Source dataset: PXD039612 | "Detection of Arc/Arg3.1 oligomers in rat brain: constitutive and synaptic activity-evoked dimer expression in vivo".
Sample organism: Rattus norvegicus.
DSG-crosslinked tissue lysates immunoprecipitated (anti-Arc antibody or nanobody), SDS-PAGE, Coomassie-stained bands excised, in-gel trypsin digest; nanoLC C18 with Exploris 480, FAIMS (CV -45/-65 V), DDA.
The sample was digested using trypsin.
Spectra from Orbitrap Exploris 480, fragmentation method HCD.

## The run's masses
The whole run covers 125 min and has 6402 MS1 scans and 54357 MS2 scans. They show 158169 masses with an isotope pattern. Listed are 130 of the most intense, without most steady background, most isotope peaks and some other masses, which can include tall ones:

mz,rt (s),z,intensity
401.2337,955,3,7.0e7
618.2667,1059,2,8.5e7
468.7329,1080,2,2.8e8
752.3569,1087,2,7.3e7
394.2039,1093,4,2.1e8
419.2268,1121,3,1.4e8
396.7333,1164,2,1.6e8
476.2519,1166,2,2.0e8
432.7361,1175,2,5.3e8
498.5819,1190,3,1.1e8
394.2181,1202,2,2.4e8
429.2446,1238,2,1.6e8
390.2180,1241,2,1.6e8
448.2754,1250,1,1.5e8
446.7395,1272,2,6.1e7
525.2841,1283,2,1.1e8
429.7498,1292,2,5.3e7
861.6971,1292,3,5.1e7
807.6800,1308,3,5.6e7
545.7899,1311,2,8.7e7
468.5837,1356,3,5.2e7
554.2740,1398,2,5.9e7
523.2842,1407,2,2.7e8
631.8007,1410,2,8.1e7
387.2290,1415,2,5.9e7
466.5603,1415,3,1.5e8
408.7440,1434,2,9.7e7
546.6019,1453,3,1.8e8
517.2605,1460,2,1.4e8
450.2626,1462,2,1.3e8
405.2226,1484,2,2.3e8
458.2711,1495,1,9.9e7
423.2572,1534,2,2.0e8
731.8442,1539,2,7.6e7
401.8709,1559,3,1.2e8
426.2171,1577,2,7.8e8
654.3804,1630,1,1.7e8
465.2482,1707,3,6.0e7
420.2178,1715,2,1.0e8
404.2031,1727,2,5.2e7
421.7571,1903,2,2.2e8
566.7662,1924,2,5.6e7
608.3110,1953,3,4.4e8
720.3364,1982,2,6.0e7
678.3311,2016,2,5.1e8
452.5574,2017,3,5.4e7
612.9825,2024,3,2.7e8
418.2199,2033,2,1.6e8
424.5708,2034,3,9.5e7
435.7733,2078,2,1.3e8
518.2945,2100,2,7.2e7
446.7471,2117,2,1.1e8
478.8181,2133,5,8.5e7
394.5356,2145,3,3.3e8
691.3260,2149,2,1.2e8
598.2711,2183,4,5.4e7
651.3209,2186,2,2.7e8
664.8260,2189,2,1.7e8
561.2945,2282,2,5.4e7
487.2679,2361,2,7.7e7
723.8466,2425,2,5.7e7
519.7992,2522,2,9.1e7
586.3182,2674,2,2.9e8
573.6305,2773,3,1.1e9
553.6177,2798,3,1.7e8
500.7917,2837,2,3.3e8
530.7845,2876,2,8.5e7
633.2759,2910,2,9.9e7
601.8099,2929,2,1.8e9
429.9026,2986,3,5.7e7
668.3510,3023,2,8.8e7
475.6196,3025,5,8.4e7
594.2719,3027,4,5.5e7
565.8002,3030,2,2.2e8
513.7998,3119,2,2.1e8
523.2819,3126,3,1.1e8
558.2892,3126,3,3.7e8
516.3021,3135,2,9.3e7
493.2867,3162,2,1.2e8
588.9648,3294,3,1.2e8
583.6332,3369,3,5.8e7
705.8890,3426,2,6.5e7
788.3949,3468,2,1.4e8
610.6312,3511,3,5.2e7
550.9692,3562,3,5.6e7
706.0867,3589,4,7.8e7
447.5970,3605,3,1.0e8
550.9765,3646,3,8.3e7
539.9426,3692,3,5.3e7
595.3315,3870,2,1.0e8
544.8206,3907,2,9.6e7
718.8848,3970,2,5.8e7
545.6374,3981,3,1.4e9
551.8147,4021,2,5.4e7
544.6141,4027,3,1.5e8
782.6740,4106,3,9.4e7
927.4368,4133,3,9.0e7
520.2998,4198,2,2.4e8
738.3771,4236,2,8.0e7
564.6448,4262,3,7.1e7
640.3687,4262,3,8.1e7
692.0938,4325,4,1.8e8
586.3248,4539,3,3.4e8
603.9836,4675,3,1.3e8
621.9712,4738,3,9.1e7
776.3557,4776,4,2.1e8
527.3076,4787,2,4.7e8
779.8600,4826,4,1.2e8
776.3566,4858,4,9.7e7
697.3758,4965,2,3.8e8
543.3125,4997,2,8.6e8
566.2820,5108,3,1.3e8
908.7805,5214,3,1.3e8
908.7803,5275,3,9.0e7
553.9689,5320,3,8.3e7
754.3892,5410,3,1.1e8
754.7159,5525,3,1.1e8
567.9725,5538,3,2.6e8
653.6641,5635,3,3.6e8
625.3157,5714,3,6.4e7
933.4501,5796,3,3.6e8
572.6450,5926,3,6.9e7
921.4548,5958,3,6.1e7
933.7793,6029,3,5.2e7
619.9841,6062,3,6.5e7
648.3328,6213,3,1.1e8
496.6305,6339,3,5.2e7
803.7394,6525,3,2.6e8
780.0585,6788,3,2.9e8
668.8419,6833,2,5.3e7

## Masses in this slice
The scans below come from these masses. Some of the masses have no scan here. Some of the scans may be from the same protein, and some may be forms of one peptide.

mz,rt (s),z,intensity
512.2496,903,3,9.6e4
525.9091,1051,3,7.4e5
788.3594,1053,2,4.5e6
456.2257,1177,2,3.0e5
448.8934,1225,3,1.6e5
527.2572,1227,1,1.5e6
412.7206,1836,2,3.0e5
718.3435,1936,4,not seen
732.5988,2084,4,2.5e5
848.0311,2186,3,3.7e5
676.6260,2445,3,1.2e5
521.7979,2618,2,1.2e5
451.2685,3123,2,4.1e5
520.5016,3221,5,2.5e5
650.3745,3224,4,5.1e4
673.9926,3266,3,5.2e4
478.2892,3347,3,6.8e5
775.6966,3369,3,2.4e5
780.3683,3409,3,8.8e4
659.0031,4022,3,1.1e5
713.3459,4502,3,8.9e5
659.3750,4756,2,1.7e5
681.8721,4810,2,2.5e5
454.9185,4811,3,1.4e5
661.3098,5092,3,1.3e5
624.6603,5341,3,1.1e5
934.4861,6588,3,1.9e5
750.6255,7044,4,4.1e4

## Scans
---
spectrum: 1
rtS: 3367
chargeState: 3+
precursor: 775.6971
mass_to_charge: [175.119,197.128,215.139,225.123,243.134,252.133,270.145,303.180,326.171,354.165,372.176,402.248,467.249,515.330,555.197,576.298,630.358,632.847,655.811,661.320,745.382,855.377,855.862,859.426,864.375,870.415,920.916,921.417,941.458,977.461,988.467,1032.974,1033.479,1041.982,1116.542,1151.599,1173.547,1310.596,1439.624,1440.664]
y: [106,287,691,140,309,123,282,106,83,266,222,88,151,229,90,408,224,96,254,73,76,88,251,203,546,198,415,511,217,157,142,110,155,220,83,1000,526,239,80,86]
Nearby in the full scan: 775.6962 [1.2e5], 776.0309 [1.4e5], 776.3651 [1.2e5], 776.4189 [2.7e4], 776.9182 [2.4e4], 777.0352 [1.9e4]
Sequence: EIELLC(+57.02)QEHGQENDDLVQR (99%)
Protein: Microtubule-associated protein RP/EB family member 2 (Mapre2, Q3B8Q0)
Annotation:
mz,ion
175.119,y_1+
215.139,a_2+
225.123,b_2-H2O+
243.134,b_2+
303.180,y_2+
354.165,b_3-H2O+
372.176,b_3+
402.248,y_3+
467.249,b_4-H2O+
515.330,y_4+
555.197,int. C(+57.02)QEH
630.358,y_5+
655.811,y_11++
745.382,y_6+
855.377,y_14-H2O++
855.862,y_14-NH3++
859.426,y_7+
864.375,y_14++
920.916,y_15++
921.417,y_15++ isotope
977.461,y_16++
988.467,y_8+
1032.974,y_17-H2O++
1033.479,y_17-NH3++
1041.982,y_17++
1116.542,y_9+
1173.547,y_10+
1310.596,y_11+

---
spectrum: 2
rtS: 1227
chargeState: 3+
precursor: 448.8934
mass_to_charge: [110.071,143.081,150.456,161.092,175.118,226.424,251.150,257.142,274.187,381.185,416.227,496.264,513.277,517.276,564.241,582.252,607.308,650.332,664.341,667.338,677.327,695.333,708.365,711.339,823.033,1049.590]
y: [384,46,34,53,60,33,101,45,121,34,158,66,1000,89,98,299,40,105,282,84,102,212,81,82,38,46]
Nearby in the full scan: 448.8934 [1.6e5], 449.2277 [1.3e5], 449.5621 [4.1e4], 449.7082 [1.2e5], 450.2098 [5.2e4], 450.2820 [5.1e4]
Sequence: HSELDLHPSGPR (99%)
Protein: Syntaphilin (Snph, B5DF41)
Annotation:
mz,ion
110.071,H immonium
175.118,y_1+
251.150,int. LH
257.142,y_5++
416.227,y_4+
496.264,y_9++
513.277,y_5+
564.241,b_5-H2O+
582.252,b_5+
650.332,y_6+
667.338,a_6+
677.327,b_6-H2O+
695.333,b_6+

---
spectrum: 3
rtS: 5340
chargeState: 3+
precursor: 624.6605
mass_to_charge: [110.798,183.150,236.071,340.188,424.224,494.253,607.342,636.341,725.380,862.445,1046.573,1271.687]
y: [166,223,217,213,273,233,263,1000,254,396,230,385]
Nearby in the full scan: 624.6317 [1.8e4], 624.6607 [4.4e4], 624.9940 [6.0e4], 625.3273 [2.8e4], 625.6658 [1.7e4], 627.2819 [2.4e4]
Sequence: GGLEMLPQALHNYLTSK (90%)
Protein: Amine oxidase (Ppox, D3ZVN7)
Annotation:
mz,ion
636.341,y_11++
725.380,y_6+
862.445,y_7+
1046.573,y_9+
1271.687,y_11+

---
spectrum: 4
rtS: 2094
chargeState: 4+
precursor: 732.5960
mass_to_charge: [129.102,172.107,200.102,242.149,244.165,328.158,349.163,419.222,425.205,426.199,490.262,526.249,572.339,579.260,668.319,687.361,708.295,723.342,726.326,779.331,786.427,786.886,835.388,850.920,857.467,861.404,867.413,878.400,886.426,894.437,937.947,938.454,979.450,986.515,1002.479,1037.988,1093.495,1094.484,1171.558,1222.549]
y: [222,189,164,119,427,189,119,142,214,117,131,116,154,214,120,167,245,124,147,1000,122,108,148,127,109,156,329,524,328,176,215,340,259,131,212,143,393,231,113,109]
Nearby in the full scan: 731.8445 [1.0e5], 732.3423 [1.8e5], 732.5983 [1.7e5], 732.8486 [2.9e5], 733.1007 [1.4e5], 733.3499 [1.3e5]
Sequence: (+57.02)-AAQPPTETAESSQAEEEKEAVDEAKPK (65%) or other (35%)
Protein: Neuromodulin (Gap43, P07936), if the peptide is right
Annotation:
mz,ion
129.102,y_1-H2O+
172.107,a_2+
200.102,b_2+
244.165,y_2+
328.158,b_3+
526.249,int. PPTET
572.339,y_5+
687.361,y_6+
786.427,y_7+
786.886,y_14++
835.388,b_8-H2O+
850.920,y_15++
857.467,y_8+
867.413,y_24+++
894.437,y_16++
937.947,y_17++
938.454,y_17++ isotope
986.515,y_9+
1002.479,y_18++
1037.988,y_19++

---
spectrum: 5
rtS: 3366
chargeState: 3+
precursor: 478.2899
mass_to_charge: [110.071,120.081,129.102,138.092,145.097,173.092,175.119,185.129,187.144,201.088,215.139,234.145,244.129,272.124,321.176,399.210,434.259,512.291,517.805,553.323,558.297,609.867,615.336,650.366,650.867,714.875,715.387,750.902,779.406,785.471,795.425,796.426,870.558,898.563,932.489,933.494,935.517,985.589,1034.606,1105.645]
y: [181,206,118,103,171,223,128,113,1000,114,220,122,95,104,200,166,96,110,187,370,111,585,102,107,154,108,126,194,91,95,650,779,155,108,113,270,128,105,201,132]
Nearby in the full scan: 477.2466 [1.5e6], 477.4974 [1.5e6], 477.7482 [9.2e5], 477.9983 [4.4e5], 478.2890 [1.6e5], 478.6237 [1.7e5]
Sequence: TILAVTRPFISSK (85%) or TLLAVTRPFISSK (10%)
Mass alone cannot separate the I and L versions.
Protein: Protein prune homolog 2 (Prune2, Q5BJR4)
Annotation (best match):
mz,ion
120.081,F immonium
129.102,y_1-H2O+
185.129,int. LA
187.144,a_2+
215.139,b_2+
234.145,y_2+
321.176,y_3+
434.259,y_4+
517.805,y_9++
553.323,y_10++
609.867,y_11++
935.517,y_8+
1034.606,y_9+
1105.645,y_10+

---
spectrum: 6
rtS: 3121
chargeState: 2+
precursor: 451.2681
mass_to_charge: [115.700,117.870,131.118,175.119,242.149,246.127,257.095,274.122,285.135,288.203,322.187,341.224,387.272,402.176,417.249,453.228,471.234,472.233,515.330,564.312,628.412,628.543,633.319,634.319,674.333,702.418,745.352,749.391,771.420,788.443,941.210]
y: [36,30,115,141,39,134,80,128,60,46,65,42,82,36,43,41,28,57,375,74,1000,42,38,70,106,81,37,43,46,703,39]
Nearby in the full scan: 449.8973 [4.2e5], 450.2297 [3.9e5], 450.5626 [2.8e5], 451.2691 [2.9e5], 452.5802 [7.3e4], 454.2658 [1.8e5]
Sequence: LC(+57.02)LQVLR (99%)
Protein: Ral GTPase-activating protein subunit beta (Ralgapb, P86410)
Annotation:
mz,ion
175.119,y_1+
242.149,int. LQ
246.127,a_2+
274.122,b_2+
288.203,y_2+
387.272,y_3+
515.330,y_4+
628.412,y_5+
771.420,y_6-NH3+
788.443,y_6+

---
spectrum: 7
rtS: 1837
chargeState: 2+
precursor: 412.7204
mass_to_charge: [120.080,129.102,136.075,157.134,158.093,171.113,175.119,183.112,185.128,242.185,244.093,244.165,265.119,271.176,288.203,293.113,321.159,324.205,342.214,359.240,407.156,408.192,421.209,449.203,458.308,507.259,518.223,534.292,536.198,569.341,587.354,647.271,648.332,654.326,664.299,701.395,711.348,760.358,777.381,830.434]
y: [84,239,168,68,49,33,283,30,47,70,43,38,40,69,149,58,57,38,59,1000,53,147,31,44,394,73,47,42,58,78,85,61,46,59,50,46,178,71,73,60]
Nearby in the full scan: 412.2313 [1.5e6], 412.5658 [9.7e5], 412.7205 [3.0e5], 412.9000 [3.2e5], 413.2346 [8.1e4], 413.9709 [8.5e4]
Sequence: LGFVSC(+71.04)K (40%) or other (60%)
Protein: Tyrosine--tRNA ligase, cytoplasmic (Yars1, Q4KM49), if the peptide is right
Annotation:
mz,ion
120.080,F immonium
129.102,y_1-H2O+
171.113,b_2+
321.159,y_2+
408.192,y_3+
507.259,y_4+
654.326,y_5+
711.348,y_6+

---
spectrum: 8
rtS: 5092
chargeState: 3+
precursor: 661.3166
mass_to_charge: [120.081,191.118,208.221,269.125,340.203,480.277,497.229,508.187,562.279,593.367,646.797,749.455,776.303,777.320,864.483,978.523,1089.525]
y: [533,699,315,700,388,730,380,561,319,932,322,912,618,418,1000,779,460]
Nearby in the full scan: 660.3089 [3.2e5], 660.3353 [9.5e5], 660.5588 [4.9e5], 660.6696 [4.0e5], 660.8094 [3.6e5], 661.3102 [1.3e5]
Sequence: AFC(+57.02)EPGNVENN(+0.98)GVLSFVK (90%)
Protein: Tyrosine--tRNA ligase, cytoplasmic (Yars1, Q4KM49)
Annotation:
mz,ion
120.081,F immonium
191.118,a_2+
269.125,int. PGN
480.277,y_4+
508.187,b_4+
593.367,y_5+
749.455,y_7+
776.303,b_7+
864.483,y_8+
978.523,y_9+

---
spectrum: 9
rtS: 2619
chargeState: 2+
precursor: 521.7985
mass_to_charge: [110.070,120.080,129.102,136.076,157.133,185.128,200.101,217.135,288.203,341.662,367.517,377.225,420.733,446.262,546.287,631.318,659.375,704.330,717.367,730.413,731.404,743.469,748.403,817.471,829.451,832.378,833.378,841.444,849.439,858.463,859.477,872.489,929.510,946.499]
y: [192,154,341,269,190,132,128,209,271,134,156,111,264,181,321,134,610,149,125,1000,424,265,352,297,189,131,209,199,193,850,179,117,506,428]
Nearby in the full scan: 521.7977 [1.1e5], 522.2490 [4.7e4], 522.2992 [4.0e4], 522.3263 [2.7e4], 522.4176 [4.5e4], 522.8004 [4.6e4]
Sequence: IAQALEELR (99%)
Protein: Lamin B2 (Lmnb2, D3ZLC1)
Annotation:
mz,ion
157.133,a_2+
185.128,b_2+
200.101,int. AQ
288.203,y_2+
420.733,y_7-H2O++
546.287,y_4+
659.375,y_5+
730.413,y_6+
841.444,y_7-NH3+
858.463,y_7+
929.510,y_8+

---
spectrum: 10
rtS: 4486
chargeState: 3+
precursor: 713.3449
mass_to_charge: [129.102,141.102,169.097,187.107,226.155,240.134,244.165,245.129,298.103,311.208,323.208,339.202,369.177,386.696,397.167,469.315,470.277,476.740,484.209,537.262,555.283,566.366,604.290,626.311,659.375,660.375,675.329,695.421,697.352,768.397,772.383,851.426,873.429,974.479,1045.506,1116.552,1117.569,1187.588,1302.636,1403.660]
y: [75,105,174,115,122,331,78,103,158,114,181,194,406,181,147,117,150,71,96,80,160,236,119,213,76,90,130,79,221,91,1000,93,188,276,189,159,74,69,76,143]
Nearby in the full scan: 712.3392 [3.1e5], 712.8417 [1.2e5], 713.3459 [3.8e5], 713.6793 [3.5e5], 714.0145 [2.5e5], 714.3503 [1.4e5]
Sequence: (-17.03)-QADVPAAVTDAAATTPAAEDAAK (99%)
Protein: Neuromodulin (Gap43, P07936)
Annotation:
mz,ion
129.102,y_1-H2O+
141.102,int. PA-CO
169.097,int. PA
240.134,int. PAA
298.103,b_3+
339.202,int. VPAA
369.177,a_4+
386.696,y_8++
397.167,b_4+
604.290,y_6+
675.329,y_7+
772.383,y_8+
873.429,y_9+
974.479,y_10+
1045.506,y_11+
1116.552,y_12+
1187.588,y_13+
1403.660,y_15+

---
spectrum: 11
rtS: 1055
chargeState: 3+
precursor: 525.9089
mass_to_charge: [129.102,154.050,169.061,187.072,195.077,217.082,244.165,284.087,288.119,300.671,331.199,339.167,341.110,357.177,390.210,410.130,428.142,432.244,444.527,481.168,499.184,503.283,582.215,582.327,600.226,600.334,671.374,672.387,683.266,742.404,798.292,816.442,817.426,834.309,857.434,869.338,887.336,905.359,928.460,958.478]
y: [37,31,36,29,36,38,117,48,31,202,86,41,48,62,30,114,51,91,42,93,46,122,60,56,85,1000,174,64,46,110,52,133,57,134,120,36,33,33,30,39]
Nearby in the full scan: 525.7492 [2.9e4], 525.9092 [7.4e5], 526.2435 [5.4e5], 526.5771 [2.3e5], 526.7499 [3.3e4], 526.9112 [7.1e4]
Sequence: EGDGSATTDAAPATSPK (99%)
Protein: Neuromodulin (Gap43, P07936)
Annotation:
mz,ion
129.102,y_1-H2O+
169.061,b_2-H2O+
187.072,b_2+
217.082,int. TD
244.165,y_2+
284.087,b_3-H2O+
288.119,int. TDA
300.671,y_6++
331.199,y_3+
341.110,b_4-H2O+
357.177,int. PATS
428.142,b_5-H2O+
432.244,y_4+
499.184,b_6-H2O+
503.283,y_5+
582.327,y_6-H2O+
600.226,b_7-H2O+
600.334,y_6+
671.374,y_7+
742.404,y_8+
834.309,b_9+
857.434,y_9+
887.336,b_10-H2O+
905.359,b_10+
958.478,y_10+

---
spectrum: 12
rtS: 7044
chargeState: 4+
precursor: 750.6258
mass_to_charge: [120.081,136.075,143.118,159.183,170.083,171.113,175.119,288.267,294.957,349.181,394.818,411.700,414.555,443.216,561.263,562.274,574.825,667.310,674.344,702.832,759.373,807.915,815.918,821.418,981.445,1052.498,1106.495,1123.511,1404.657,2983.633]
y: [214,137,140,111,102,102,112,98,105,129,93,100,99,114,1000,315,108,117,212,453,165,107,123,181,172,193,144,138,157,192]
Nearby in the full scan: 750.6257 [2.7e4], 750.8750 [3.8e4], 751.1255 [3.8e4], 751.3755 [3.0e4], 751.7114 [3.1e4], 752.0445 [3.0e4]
Sequence: VISHGGYYGDGLNAIIVFAAC(+57.02)FLPDSSR (90%)
Protein: Protein prune homolog 2 (Prune2, Q5BJR4)
Annotation:
mz,ion
120.081,F immonium
136.075,Y immonium
143.118,int. GL-CO
171.113,int. GL
175.119,y_1+
349.181,y_3+
561.263,y_5+
562.274,y_10++
667.310,b_13++
674.344,y_6+
702.832,b_14++
759.373,b_15++
815.918,b_16++
821.418,y_7+
981.445,y_8+
1052.498,y_9+
1106.495,b_11+
1123.511,y_10+
1404.657,b_14+

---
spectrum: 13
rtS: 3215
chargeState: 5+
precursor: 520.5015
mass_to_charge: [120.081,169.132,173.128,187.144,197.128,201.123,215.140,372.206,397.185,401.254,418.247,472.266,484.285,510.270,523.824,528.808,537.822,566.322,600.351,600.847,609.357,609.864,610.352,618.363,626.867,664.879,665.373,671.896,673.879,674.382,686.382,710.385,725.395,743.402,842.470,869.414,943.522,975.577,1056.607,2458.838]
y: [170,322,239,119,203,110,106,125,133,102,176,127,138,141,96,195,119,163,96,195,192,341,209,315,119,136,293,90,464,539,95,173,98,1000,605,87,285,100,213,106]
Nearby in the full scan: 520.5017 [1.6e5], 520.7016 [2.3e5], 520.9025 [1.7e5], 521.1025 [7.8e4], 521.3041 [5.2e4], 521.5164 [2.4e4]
Sequence: FPAIHKPIAVGSQPVLTVGTTHISK (90%)
Protein: Endoplasmic reticulum lectin (Erlec1, A6JQD3)
Annotation:
mz,ion
120.081,F immonium
169.132,int. PV-CO
173.128,int. TV-CO
187.144,int. LT-CO
197.128,int. PV
201.123,int. TV
215.140,int. LT
372.206,y_7++
397.185,int. GTTH
418.247,y_12+++
472.266,y_9++
484.285,y_4+
528.808,y_10++
537.822,b_10++
600.847,b_12-H2O++
609.864,b_12++
618.363,y_12-NH3++
626.867,y_12++
664.879,b_13-H2O++
665.373,b_13-NH3++
673.879,b_13++
674.382,b_13++ isotope
686.382,y_6+
725.395,y_7-H2O+
743.402,y_7+
842.470,y_8+
943.522,y_9+
975.577,b_9+
1056.607,y_10+

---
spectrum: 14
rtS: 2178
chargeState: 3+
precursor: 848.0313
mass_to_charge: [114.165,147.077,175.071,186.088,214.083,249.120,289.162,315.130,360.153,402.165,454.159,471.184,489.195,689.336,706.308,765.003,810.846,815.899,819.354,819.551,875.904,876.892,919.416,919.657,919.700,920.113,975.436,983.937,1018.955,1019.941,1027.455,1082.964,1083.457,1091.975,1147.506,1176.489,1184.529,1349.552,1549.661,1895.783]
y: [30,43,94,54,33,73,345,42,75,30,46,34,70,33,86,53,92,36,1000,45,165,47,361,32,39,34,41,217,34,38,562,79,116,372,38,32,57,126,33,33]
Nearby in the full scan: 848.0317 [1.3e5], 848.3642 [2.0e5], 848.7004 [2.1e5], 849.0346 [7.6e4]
Sequence: SSGQESESIPEYTAEEEREDNR (99%)
Protein: Protein prune homolog 2 (Prune2, Q5BJR4)
Annotation:
mz,ion
147.077,a_2+
175.071,b_2+
186.088,int. GQ
214.083,b_3-H2O+
289.162,y_2+
315.130,int. GQE
360.153,b_4+
402.165,int. SGQE
471.184,b_5-H2O+
489.195,b_5+
689.336,y_5+
706.308,y_11++
810.846,y_13-NH3++
819.354,y_13++
875.904,y_14++
919.416,y_15++
975.436,y_16-NH3++
983.937,y_16++
1027.455,y_17++
1082.964,y_18-H2O++
1083.457,y_18-NH3++
1091.975,y_18++
1147.506,y_9+
1184.529,y_20++

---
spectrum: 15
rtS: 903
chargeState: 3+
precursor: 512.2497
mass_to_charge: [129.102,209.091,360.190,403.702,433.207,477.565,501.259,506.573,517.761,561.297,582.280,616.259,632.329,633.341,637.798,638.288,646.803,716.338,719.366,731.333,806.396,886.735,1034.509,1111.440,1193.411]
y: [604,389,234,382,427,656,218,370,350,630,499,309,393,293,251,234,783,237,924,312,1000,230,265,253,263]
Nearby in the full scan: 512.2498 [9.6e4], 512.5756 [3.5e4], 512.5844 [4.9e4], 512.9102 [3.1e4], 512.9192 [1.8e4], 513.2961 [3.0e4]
Sequence: NKEEDLSSAKEER (99%)
Protein: Endoplasmic reticulum lectin (Erlec1, A6JQD3)
Annotation:
mz,ion
360.190,y_6++
403.702,y_7++
433.207,y_3+
506.573,parent-NH3+++
517.761,y_9++
561.297,y_4+
582.280,y_10++
616.259,b_5+
632.329,y_5+
637.798,y_11-H2O++
638.288,y_11-NH3++
646.803,y_11++
719.366,y_6+
806.396,y_7+
1034.509,y_9+

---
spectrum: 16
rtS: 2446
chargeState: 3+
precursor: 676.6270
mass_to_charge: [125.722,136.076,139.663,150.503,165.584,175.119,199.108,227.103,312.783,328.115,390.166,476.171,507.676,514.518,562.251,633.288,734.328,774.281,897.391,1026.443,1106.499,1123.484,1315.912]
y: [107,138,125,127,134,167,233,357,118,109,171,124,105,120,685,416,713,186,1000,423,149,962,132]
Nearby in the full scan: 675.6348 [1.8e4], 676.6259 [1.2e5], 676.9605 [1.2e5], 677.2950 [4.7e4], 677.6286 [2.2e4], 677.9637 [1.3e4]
Sequence: SSGQESESIPEYTAEEER (90%)
Protein: Protein prune homolog 2 (Prune2, Q5BJR4)
Annotation:
mz,ion
136.076,Y immonium
175.119,y_1+
199.108,int. PE-CO
227.103,int. PE
390.166,int. PEY
562.251,y_4+
633.288,y_5+
734.328,y_6+
774.281,b_8-H2O+
897.391,y_7+
1026.443,y_8+
1123.484,y_9+

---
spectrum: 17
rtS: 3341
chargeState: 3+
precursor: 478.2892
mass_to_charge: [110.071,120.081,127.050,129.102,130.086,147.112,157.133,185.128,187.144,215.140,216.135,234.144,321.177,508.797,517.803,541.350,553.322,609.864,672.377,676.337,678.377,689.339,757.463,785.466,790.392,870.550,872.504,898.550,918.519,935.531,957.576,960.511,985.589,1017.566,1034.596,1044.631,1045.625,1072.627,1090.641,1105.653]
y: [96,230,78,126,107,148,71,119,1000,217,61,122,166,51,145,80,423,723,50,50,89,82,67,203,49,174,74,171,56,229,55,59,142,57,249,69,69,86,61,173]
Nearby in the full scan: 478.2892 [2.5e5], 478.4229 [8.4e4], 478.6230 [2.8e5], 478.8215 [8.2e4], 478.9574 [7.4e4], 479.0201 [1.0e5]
The same precursor as scan 5 and at about the same time. Recurring here: scan 5's y_2+, y_3+, y_8+, y_9+, y_9++, y_10+, y_10++ and y_11++.
Sequence: TILAVTRPFISSK (85%) or TLLAVTRPFISSK (10%)
Mass alone cannot separate the I and L versions.
Protein: Protein prune homolog 2 (Prune2, Q5BJR4)
Annotation (best match):
mz,ion
120.081,F immonium
129.102,y_1-H2O+
130.086,y_1-NH3+
147.112,y_1+
157.133,int. LA-CO
185.128,int. LA
187.144,a_2+
215.140,b_2+
216.135,y_2-H2O+
234.144,y_2+
321.177,y_3+
508.797,y_9-H2O++
517.803,y_9++
553.322,y_10++
609.864,y_11++
678.377,y_6+
918.519,y_8-NH3+
935.531,y_8+
1017.566,y_9-NH3+
1034.596,y_9+
1105.653,y_10+

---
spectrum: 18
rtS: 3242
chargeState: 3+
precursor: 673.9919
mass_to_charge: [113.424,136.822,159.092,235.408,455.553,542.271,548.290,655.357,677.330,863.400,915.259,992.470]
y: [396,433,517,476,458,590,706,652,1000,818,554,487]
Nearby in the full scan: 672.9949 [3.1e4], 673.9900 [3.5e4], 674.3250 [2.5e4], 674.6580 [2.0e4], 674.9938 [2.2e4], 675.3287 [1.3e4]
Sequence: YHAAVLTNSAEWEAAC(+57.02)VK (90%)
Protein: Aminopeptidase-like 1 (Npepl1, A0A8I5Y6D5)
Annotation:
mz,ion
159.092,W immonium
542.271,b_5+
548.290,y_5+
655.357,b_6+
677.330,y_6+
863.400,y_7+
992.470,y_8+

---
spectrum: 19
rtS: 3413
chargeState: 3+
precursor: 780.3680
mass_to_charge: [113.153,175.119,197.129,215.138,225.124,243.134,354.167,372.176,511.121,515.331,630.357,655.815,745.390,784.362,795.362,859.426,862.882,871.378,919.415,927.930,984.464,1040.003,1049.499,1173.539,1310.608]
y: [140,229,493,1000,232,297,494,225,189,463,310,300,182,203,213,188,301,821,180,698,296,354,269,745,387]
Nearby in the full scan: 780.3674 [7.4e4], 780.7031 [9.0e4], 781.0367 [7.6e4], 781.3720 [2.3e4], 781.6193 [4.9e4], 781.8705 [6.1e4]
Compared with scan 1, the neutral mass is about 14.01 Da heavier. The peaks in common include that scan's y_1+, y_4+, y_5+, y_6+, y_7+, y_10+, y_11+ and y_11++. Moved by the same mass, divided by the ion's charge: that scan's y_14++ to 871.378, y_15++ to 927.930, y_16++ to 984.464.
Sequence: EIELLC(+71.04)QEHGQENDDLVQR (90%)
Protein: Microtubule-associated protein RP/EB family member 2 (Mapre2, Q3B8Q0)
Annotation:
mz,ion
175.119,y_1+
215.138,a_2+
225.124,b_2-H2O+
243.134,b_2+
354.167,b_3-H2O+
372.176,b_3+
515.331,y_4+
630.357,y_5+
655.815,y_11++
745.390,y_6+
784.362,y_13++
859.426,y_7+
871.378,y_14++
919.415,y_15-NH3++
927.930,y_15++
984.464,y_16++
1173.539,y_10+
1310.608,y_11+

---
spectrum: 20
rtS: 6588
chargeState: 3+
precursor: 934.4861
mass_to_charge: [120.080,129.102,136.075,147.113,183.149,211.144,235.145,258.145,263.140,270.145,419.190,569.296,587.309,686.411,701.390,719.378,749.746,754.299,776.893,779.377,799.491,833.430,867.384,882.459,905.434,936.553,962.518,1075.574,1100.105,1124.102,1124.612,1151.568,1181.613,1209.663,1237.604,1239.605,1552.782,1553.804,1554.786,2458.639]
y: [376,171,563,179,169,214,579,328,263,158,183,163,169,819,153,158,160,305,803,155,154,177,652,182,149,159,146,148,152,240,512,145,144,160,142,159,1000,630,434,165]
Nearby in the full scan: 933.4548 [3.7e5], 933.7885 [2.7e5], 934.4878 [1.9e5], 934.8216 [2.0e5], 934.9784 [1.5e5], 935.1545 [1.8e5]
Sequence: YVSSLSELSGLIPMDC(+57.02)IHIPESIIK (90%)
Protein: Protein prune homolog 2 (Prune2, Q5BJR4)
Annotation:
mz,ion
129.102,y_1-H2O+
136.075,Y immonium
147.113,y_1+
183.149,int. IP-CO
211.144,int. IP
235.145,a_2+
258.145,int. LSG
263.140,b_2+
419.190,b_4-H2O+
686.411,y_6+
719.378,y_12-H2O++
754.299,int. PMDC(+57.02)IH
776.893,y_13++
799.491,y_7+
833.430,y_14++
936.553,y_8+
1209.663,y_10+
1552.782,y_13+

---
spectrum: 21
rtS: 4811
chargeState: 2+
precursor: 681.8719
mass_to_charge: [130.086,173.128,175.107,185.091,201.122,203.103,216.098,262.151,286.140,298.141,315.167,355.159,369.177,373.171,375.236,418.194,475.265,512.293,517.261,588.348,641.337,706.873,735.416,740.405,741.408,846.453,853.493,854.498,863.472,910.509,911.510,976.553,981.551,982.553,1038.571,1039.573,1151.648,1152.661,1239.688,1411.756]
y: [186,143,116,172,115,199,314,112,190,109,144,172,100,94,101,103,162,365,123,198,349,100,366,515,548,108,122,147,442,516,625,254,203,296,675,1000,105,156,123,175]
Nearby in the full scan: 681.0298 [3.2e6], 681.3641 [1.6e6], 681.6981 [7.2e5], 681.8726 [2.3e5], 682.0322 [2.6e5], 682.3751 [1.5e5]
Sequence: LDSALQFLTAQR (90%)
Protein: Amine oxidase (Ppox, D3ZVN7)
Annotation:
mz,ion
201.122,a_2+
298.141,b_3-H2O+
369.177,b_4-H2O+
475.265,y_4+
588.348,y_5+
735.416,y_6+
846.453,y_7-NH3+
863.472,y_7+
976.553,y_8+
Likely interfering peptide: TTTNVLGDSLGAGIVEHLSR (3+, m/z 680.69): b_2+ 203.103, y_2+ 262.151, y_3+ 375.236, b_4+ 418.194, y_4+ 512.293, b_5+ 517.261, y_5+ 641.337, y_6+ 740.405, y_7+ 853.493, y_8+ 910.509, y_9+ 981.551, y_10+ 1038.571, y_11+ 1151.648

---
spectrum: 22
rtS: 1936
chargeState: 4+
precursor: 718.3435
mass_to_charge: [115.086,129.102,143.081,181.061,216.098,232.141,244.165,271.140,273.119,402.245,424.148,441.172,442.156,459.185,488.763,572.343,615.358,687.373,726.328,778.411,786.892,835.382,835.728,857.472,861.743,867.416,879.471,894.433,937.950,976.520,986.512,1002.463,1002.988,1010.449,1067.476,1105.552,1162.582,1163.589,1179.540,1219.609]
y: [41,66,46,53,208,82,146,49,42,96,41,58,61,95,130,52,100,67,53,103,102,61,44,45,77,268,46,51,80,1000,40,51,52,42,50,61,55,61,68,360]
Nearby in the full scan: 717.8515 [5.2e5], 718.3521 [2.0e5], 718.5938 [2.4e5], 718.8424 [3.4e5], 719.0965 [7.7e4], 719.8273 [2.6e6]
Sequence: AAQPPTETAESSQAEEEKEAVDEAKPK (90%)
Protein: Neuromodulin (Gap43, P07936)
Annotation:
mz,ion
115.086,a_2+
129.102,y_1-H2O+
143.081,b_2+
244.165,y_2+
271.140,b_3+
572.343,y_5+
687.373,y_6+
786.892,y_14++
857.472,y_8+
867.416,b_9+
894.433,y_16++
937.950,y_17++
986.512,y_9+
1002.463,y_18++
Likely interfering peptide: SQGGEPTYNVAVGR (2+, m/z 717.85): b_2+ 216.098, y_2+ 232.141, b_3+ 273.119, y_4+ 402.245, b_5+ 459.185, y_6+ 615.358, y_8+ 879.471, y_9+ 976.520, y_11+ 1162.582, y_12+ 1219.609

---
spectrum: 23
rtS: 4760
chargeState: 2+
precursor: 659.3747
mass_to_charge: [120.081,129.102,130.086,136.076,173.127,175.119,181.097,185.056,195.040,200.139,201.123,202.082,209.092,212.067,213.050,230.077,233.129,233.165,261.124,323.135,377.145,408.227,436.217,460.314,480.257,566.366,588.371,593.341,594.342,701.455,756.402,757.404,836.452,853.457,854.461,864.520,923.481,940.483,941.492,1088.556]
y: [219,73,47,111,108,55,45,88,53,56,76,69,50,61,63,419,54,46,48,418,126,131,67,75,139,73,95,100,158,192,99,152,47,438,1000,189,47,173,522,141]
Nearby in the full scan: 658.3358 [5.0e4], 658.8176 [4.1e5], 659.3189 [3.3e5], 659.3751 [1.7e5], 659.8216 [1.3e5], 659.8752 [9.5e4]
Sequence: EPNLYIQSILK (90%)
Protein: Ral GTPase-activating protein subunit beta (Ralgapb, P86410)
Annotation:
mz,ion
129.102,y_1-H2O+
130.086,y_1-NH3+
136.076,Y immonium
209.092,b_2-H2O+
323.135,b_3-H2O+
436.217,b_4-H2O+
460.314,y_4+
588.371,y_5+
701.455,y_6+
864.520,y_7+
Likely interfering peptide: DNFSPYLFASR (2+, m/z 658.82): y_1+ 175.119, b_2+ 230.077, b_3+ 377.145, y_4+ 480.257, y_5+ 593.341, y_6+ 756.402, y_7+ 853.457, y_8+ 940.483

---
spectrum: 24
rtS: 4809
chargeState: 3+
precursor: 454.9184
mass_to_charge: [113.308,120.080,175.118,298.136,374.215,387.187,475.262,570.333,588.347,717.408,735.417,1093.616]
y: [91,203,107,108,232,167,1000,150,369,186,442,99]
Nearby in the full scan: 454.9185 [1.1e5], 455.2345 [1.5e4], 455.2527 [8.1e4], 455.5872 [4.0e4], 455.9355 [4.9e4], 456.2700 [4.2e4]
The same neutral mass as scan 21, at another charge and at about the same time. The peaks in common include scan 21's y_4+, y_5+ and y_6+.
Sequence: LDSALQFLTAQR (99%)
Protein: Amine oxidase (Ppox, D3ZVN7)
Annotation:
mz,ion
120.080,F immonium
175.118,y_1+
298.136,b_3-H2O+
374.215,y_3+
387.187,b_4+
475.262,y_4+
570.333,y_5-H2O+
588.347,y_5+
717.408,y_6-H2O+
735.417,y_6+

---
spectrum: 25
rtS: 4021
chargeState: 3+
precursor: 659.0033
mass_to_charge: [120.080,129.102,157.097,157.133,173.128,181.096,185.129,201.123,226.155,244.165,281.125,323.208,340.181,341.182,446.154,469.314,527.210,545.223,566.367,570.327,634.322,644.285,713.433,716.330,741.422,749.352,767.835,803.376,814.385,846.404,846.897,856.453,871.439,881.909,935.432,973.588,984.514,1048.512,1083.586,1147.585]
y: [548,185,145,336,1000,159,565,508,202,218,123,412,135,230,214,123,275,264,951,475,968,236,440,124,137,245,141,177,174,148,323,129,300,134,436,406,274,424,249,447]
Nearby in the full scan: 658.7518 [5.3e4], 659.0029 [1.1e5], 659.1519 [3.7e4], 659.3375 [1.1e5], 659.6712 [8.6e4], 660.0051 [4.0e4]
Sequence: IAVGSDADVVIWDPDKM(+15.99)K (40%) or other (60%)
Protein: Dihydropyrimidinase-related protein 1 (Crmp1, Q62950), if the peptide is right
Annotation:
mz,ion
129.102,y_1-H2O+
157.133,a_2+
185.129,b_2+
323.208,b_4-H2O+
341.182,int. PDK
570.327,y_5-CH4SO+
634.322,y_5+
749.352,y_6+
846.404,y_15++
871.439,y_7-CH4SO+
935.432,y_7+
984.514,y_8-CH4SO+
1048.512,y_8+
1083.586,y_9-CH4SO+
1147.585,y_9+

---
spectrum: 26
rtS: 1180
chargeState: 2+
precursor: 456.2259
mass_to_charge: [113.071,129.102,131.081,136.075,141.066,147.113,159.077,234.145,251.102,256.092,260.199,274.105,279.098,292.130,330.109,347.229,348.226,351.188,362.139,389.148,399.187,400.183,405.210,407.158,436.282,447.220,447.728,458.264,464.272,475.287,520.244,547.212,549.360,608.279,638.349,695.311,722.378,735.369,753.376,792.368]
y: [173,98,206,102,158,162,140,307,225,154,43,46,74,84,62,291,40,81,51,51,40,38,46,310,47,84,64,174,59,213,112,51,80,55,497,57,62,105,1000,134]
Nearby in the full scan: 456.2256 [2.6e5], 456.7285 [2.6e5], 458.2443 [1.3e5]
Sequence: GTDYQLSK (99%)
Protein: Tyrosine--tRNA ligase, cytoplasmic (Yars1, Q4KM49)
Annotation:
mz,ion
129.102,y_1-H2O+
131.081,a_2+
136.075,Y immonium
141.066,b_2-H2O+
147.113,y_1+
159.077,b_2+
234.145,y_2+
251.102,int. DY-CO
256.092,b_3-H2O+
274.105,b_3+
279.098,int. DY
292.130,int. YQ
347.229,y_3+
405.210,int. YQL
407.158,int. DYQ
447.220,parent-H2O++
458.264,y_4-NH3+
475.287,y_4+
547.212,b_5-H2O+
638.349,y_5+
735.369,y_6-H2O+
753.376,y_6+
Likely interfering peptide: RGHLIPSC(+57.02)VSSR (3+, m/z 456.91): b_3+ 351.188, b_4+ 464.272, y_5+ 608.279, y_6+ 695.311, y_7+ 792.368

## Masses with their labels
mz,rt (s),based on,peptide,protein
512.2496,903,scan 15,NKEEDLSSAKEER,Erlec1
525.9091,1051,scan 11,EGDGSATTDAAPATSPK,Gap43
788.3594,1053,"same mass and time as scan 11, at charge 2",EGDGSATTDAAPATSPK,Gap43
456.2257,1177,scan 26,GTDYQLSK,Yars1
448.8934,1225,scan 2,HSELDLHPSGPR,Snph
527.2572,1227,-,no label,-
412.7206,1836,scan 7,LGFVSC(+71.04)K (only a guess),"Yars1, if the peptide is right"
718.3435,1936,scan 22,AAQPPTETAESSQAEEEKEAVDEAKPK,Gap43
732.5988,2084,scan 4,(+57.02)-AAQPPTETAESSQAEEEKEAVDEAKPK (uncertain),"Gap43, if the peptide is right"
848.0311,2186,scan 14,SSGQESESIPEYTAEEEREDNR,Prune2
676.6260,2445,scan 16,SSGQESESIPEYTAEEER,Prune2
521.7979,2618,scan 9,IAQALEELR,Lmnb2
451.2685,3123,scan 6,LC(+57.02)LQVLR,Ralgapb
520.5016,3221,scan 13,FPAIHKPIAVGSQPVLTVGTTHISK,Erlec1
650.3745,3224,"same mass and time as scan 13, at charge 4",FPAIHKPIAVGSQPVLTVGTTHISK,Erlec1
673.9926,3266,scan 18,YHAAVLTNSAEWEAAC(+57.02)VK,Npepl1
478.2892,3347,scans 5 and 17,TILAVTRPFISSK,Prune2
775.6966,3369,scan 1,EIELLC(+57.02)QEHGQENDDLVQR,Mapre2
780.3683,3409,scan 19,EIELLC(+71.04)QEHGQENDDLVQR,Mapre2
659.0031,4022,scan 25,IAVGSDADVVIWDPDKM(+15.99)K (only a guess),"Crmp1, if the peptide is right"
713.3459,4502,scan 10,(-17.03)-QADVPAAVTDAAATTPAAEDAAK,Gap43
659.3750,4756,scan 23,EPNLYIQSILK,Ralgapb
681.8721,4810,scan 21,LDSALQFLTAQR,Ppox
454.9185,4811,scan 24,LDSALQFLTAQR,Ppox
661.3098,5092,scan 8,AFC(+57.02)EPGNVENN(+0.98)GVLSFVK,Yars1
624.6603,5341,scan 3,GGLEMLPQALHNYLTSK,Ppox
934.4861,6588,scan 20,YVSSLSELSGLIPMDC(+57.02)IHIPESIIK,Prune2
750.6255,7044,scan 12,VISHGGYYGDGLNAIIVFAAC(+57.02)FLPDSSR,Prune2

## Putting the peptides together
- Scans 3, 21 and 24: 2 peptides of Amine oxidase (Ppox, D3ZVN7). These scans cover residues 242-258 and 441-452 of its 488 residues.
- Scans 5, 12, 14, 16, 17 and 20: 5 peptides of Protein prune homolog 2 (Prune2, Q5BJR4). These scans cover residues 94-115, 140-167, 242-254 and 261-285 of its 322 residues.
- Scans 6 and 23: 2 peptides of Ral GTPase-activating protein subunit beta (Ralgapb, P86410). These scans cover residues 111-121 and 140-146 of its 1484 residues.
- Scans 8 and 26: 2 peptides of Tyrosine--tRNA ligase, cytoplasmic (Yars1, Q4KM49). These scans cover residues 120-127 and 248-265 of its 528 residues. Scan 7 may belong here too.
- Scans 10, 11 and 22: 3 peptides of Neuromodulin (Gap43, P07936). These scans cover residues 82-98 and 158-207 of its 226 residues. Scan 4 may belong here too.
- Scans 13 and 15: 2 peptides of Endoplasmic reticulum lectin (Erlec1, A6JQD3). These scans cover residues 290-327 of its 482 residues.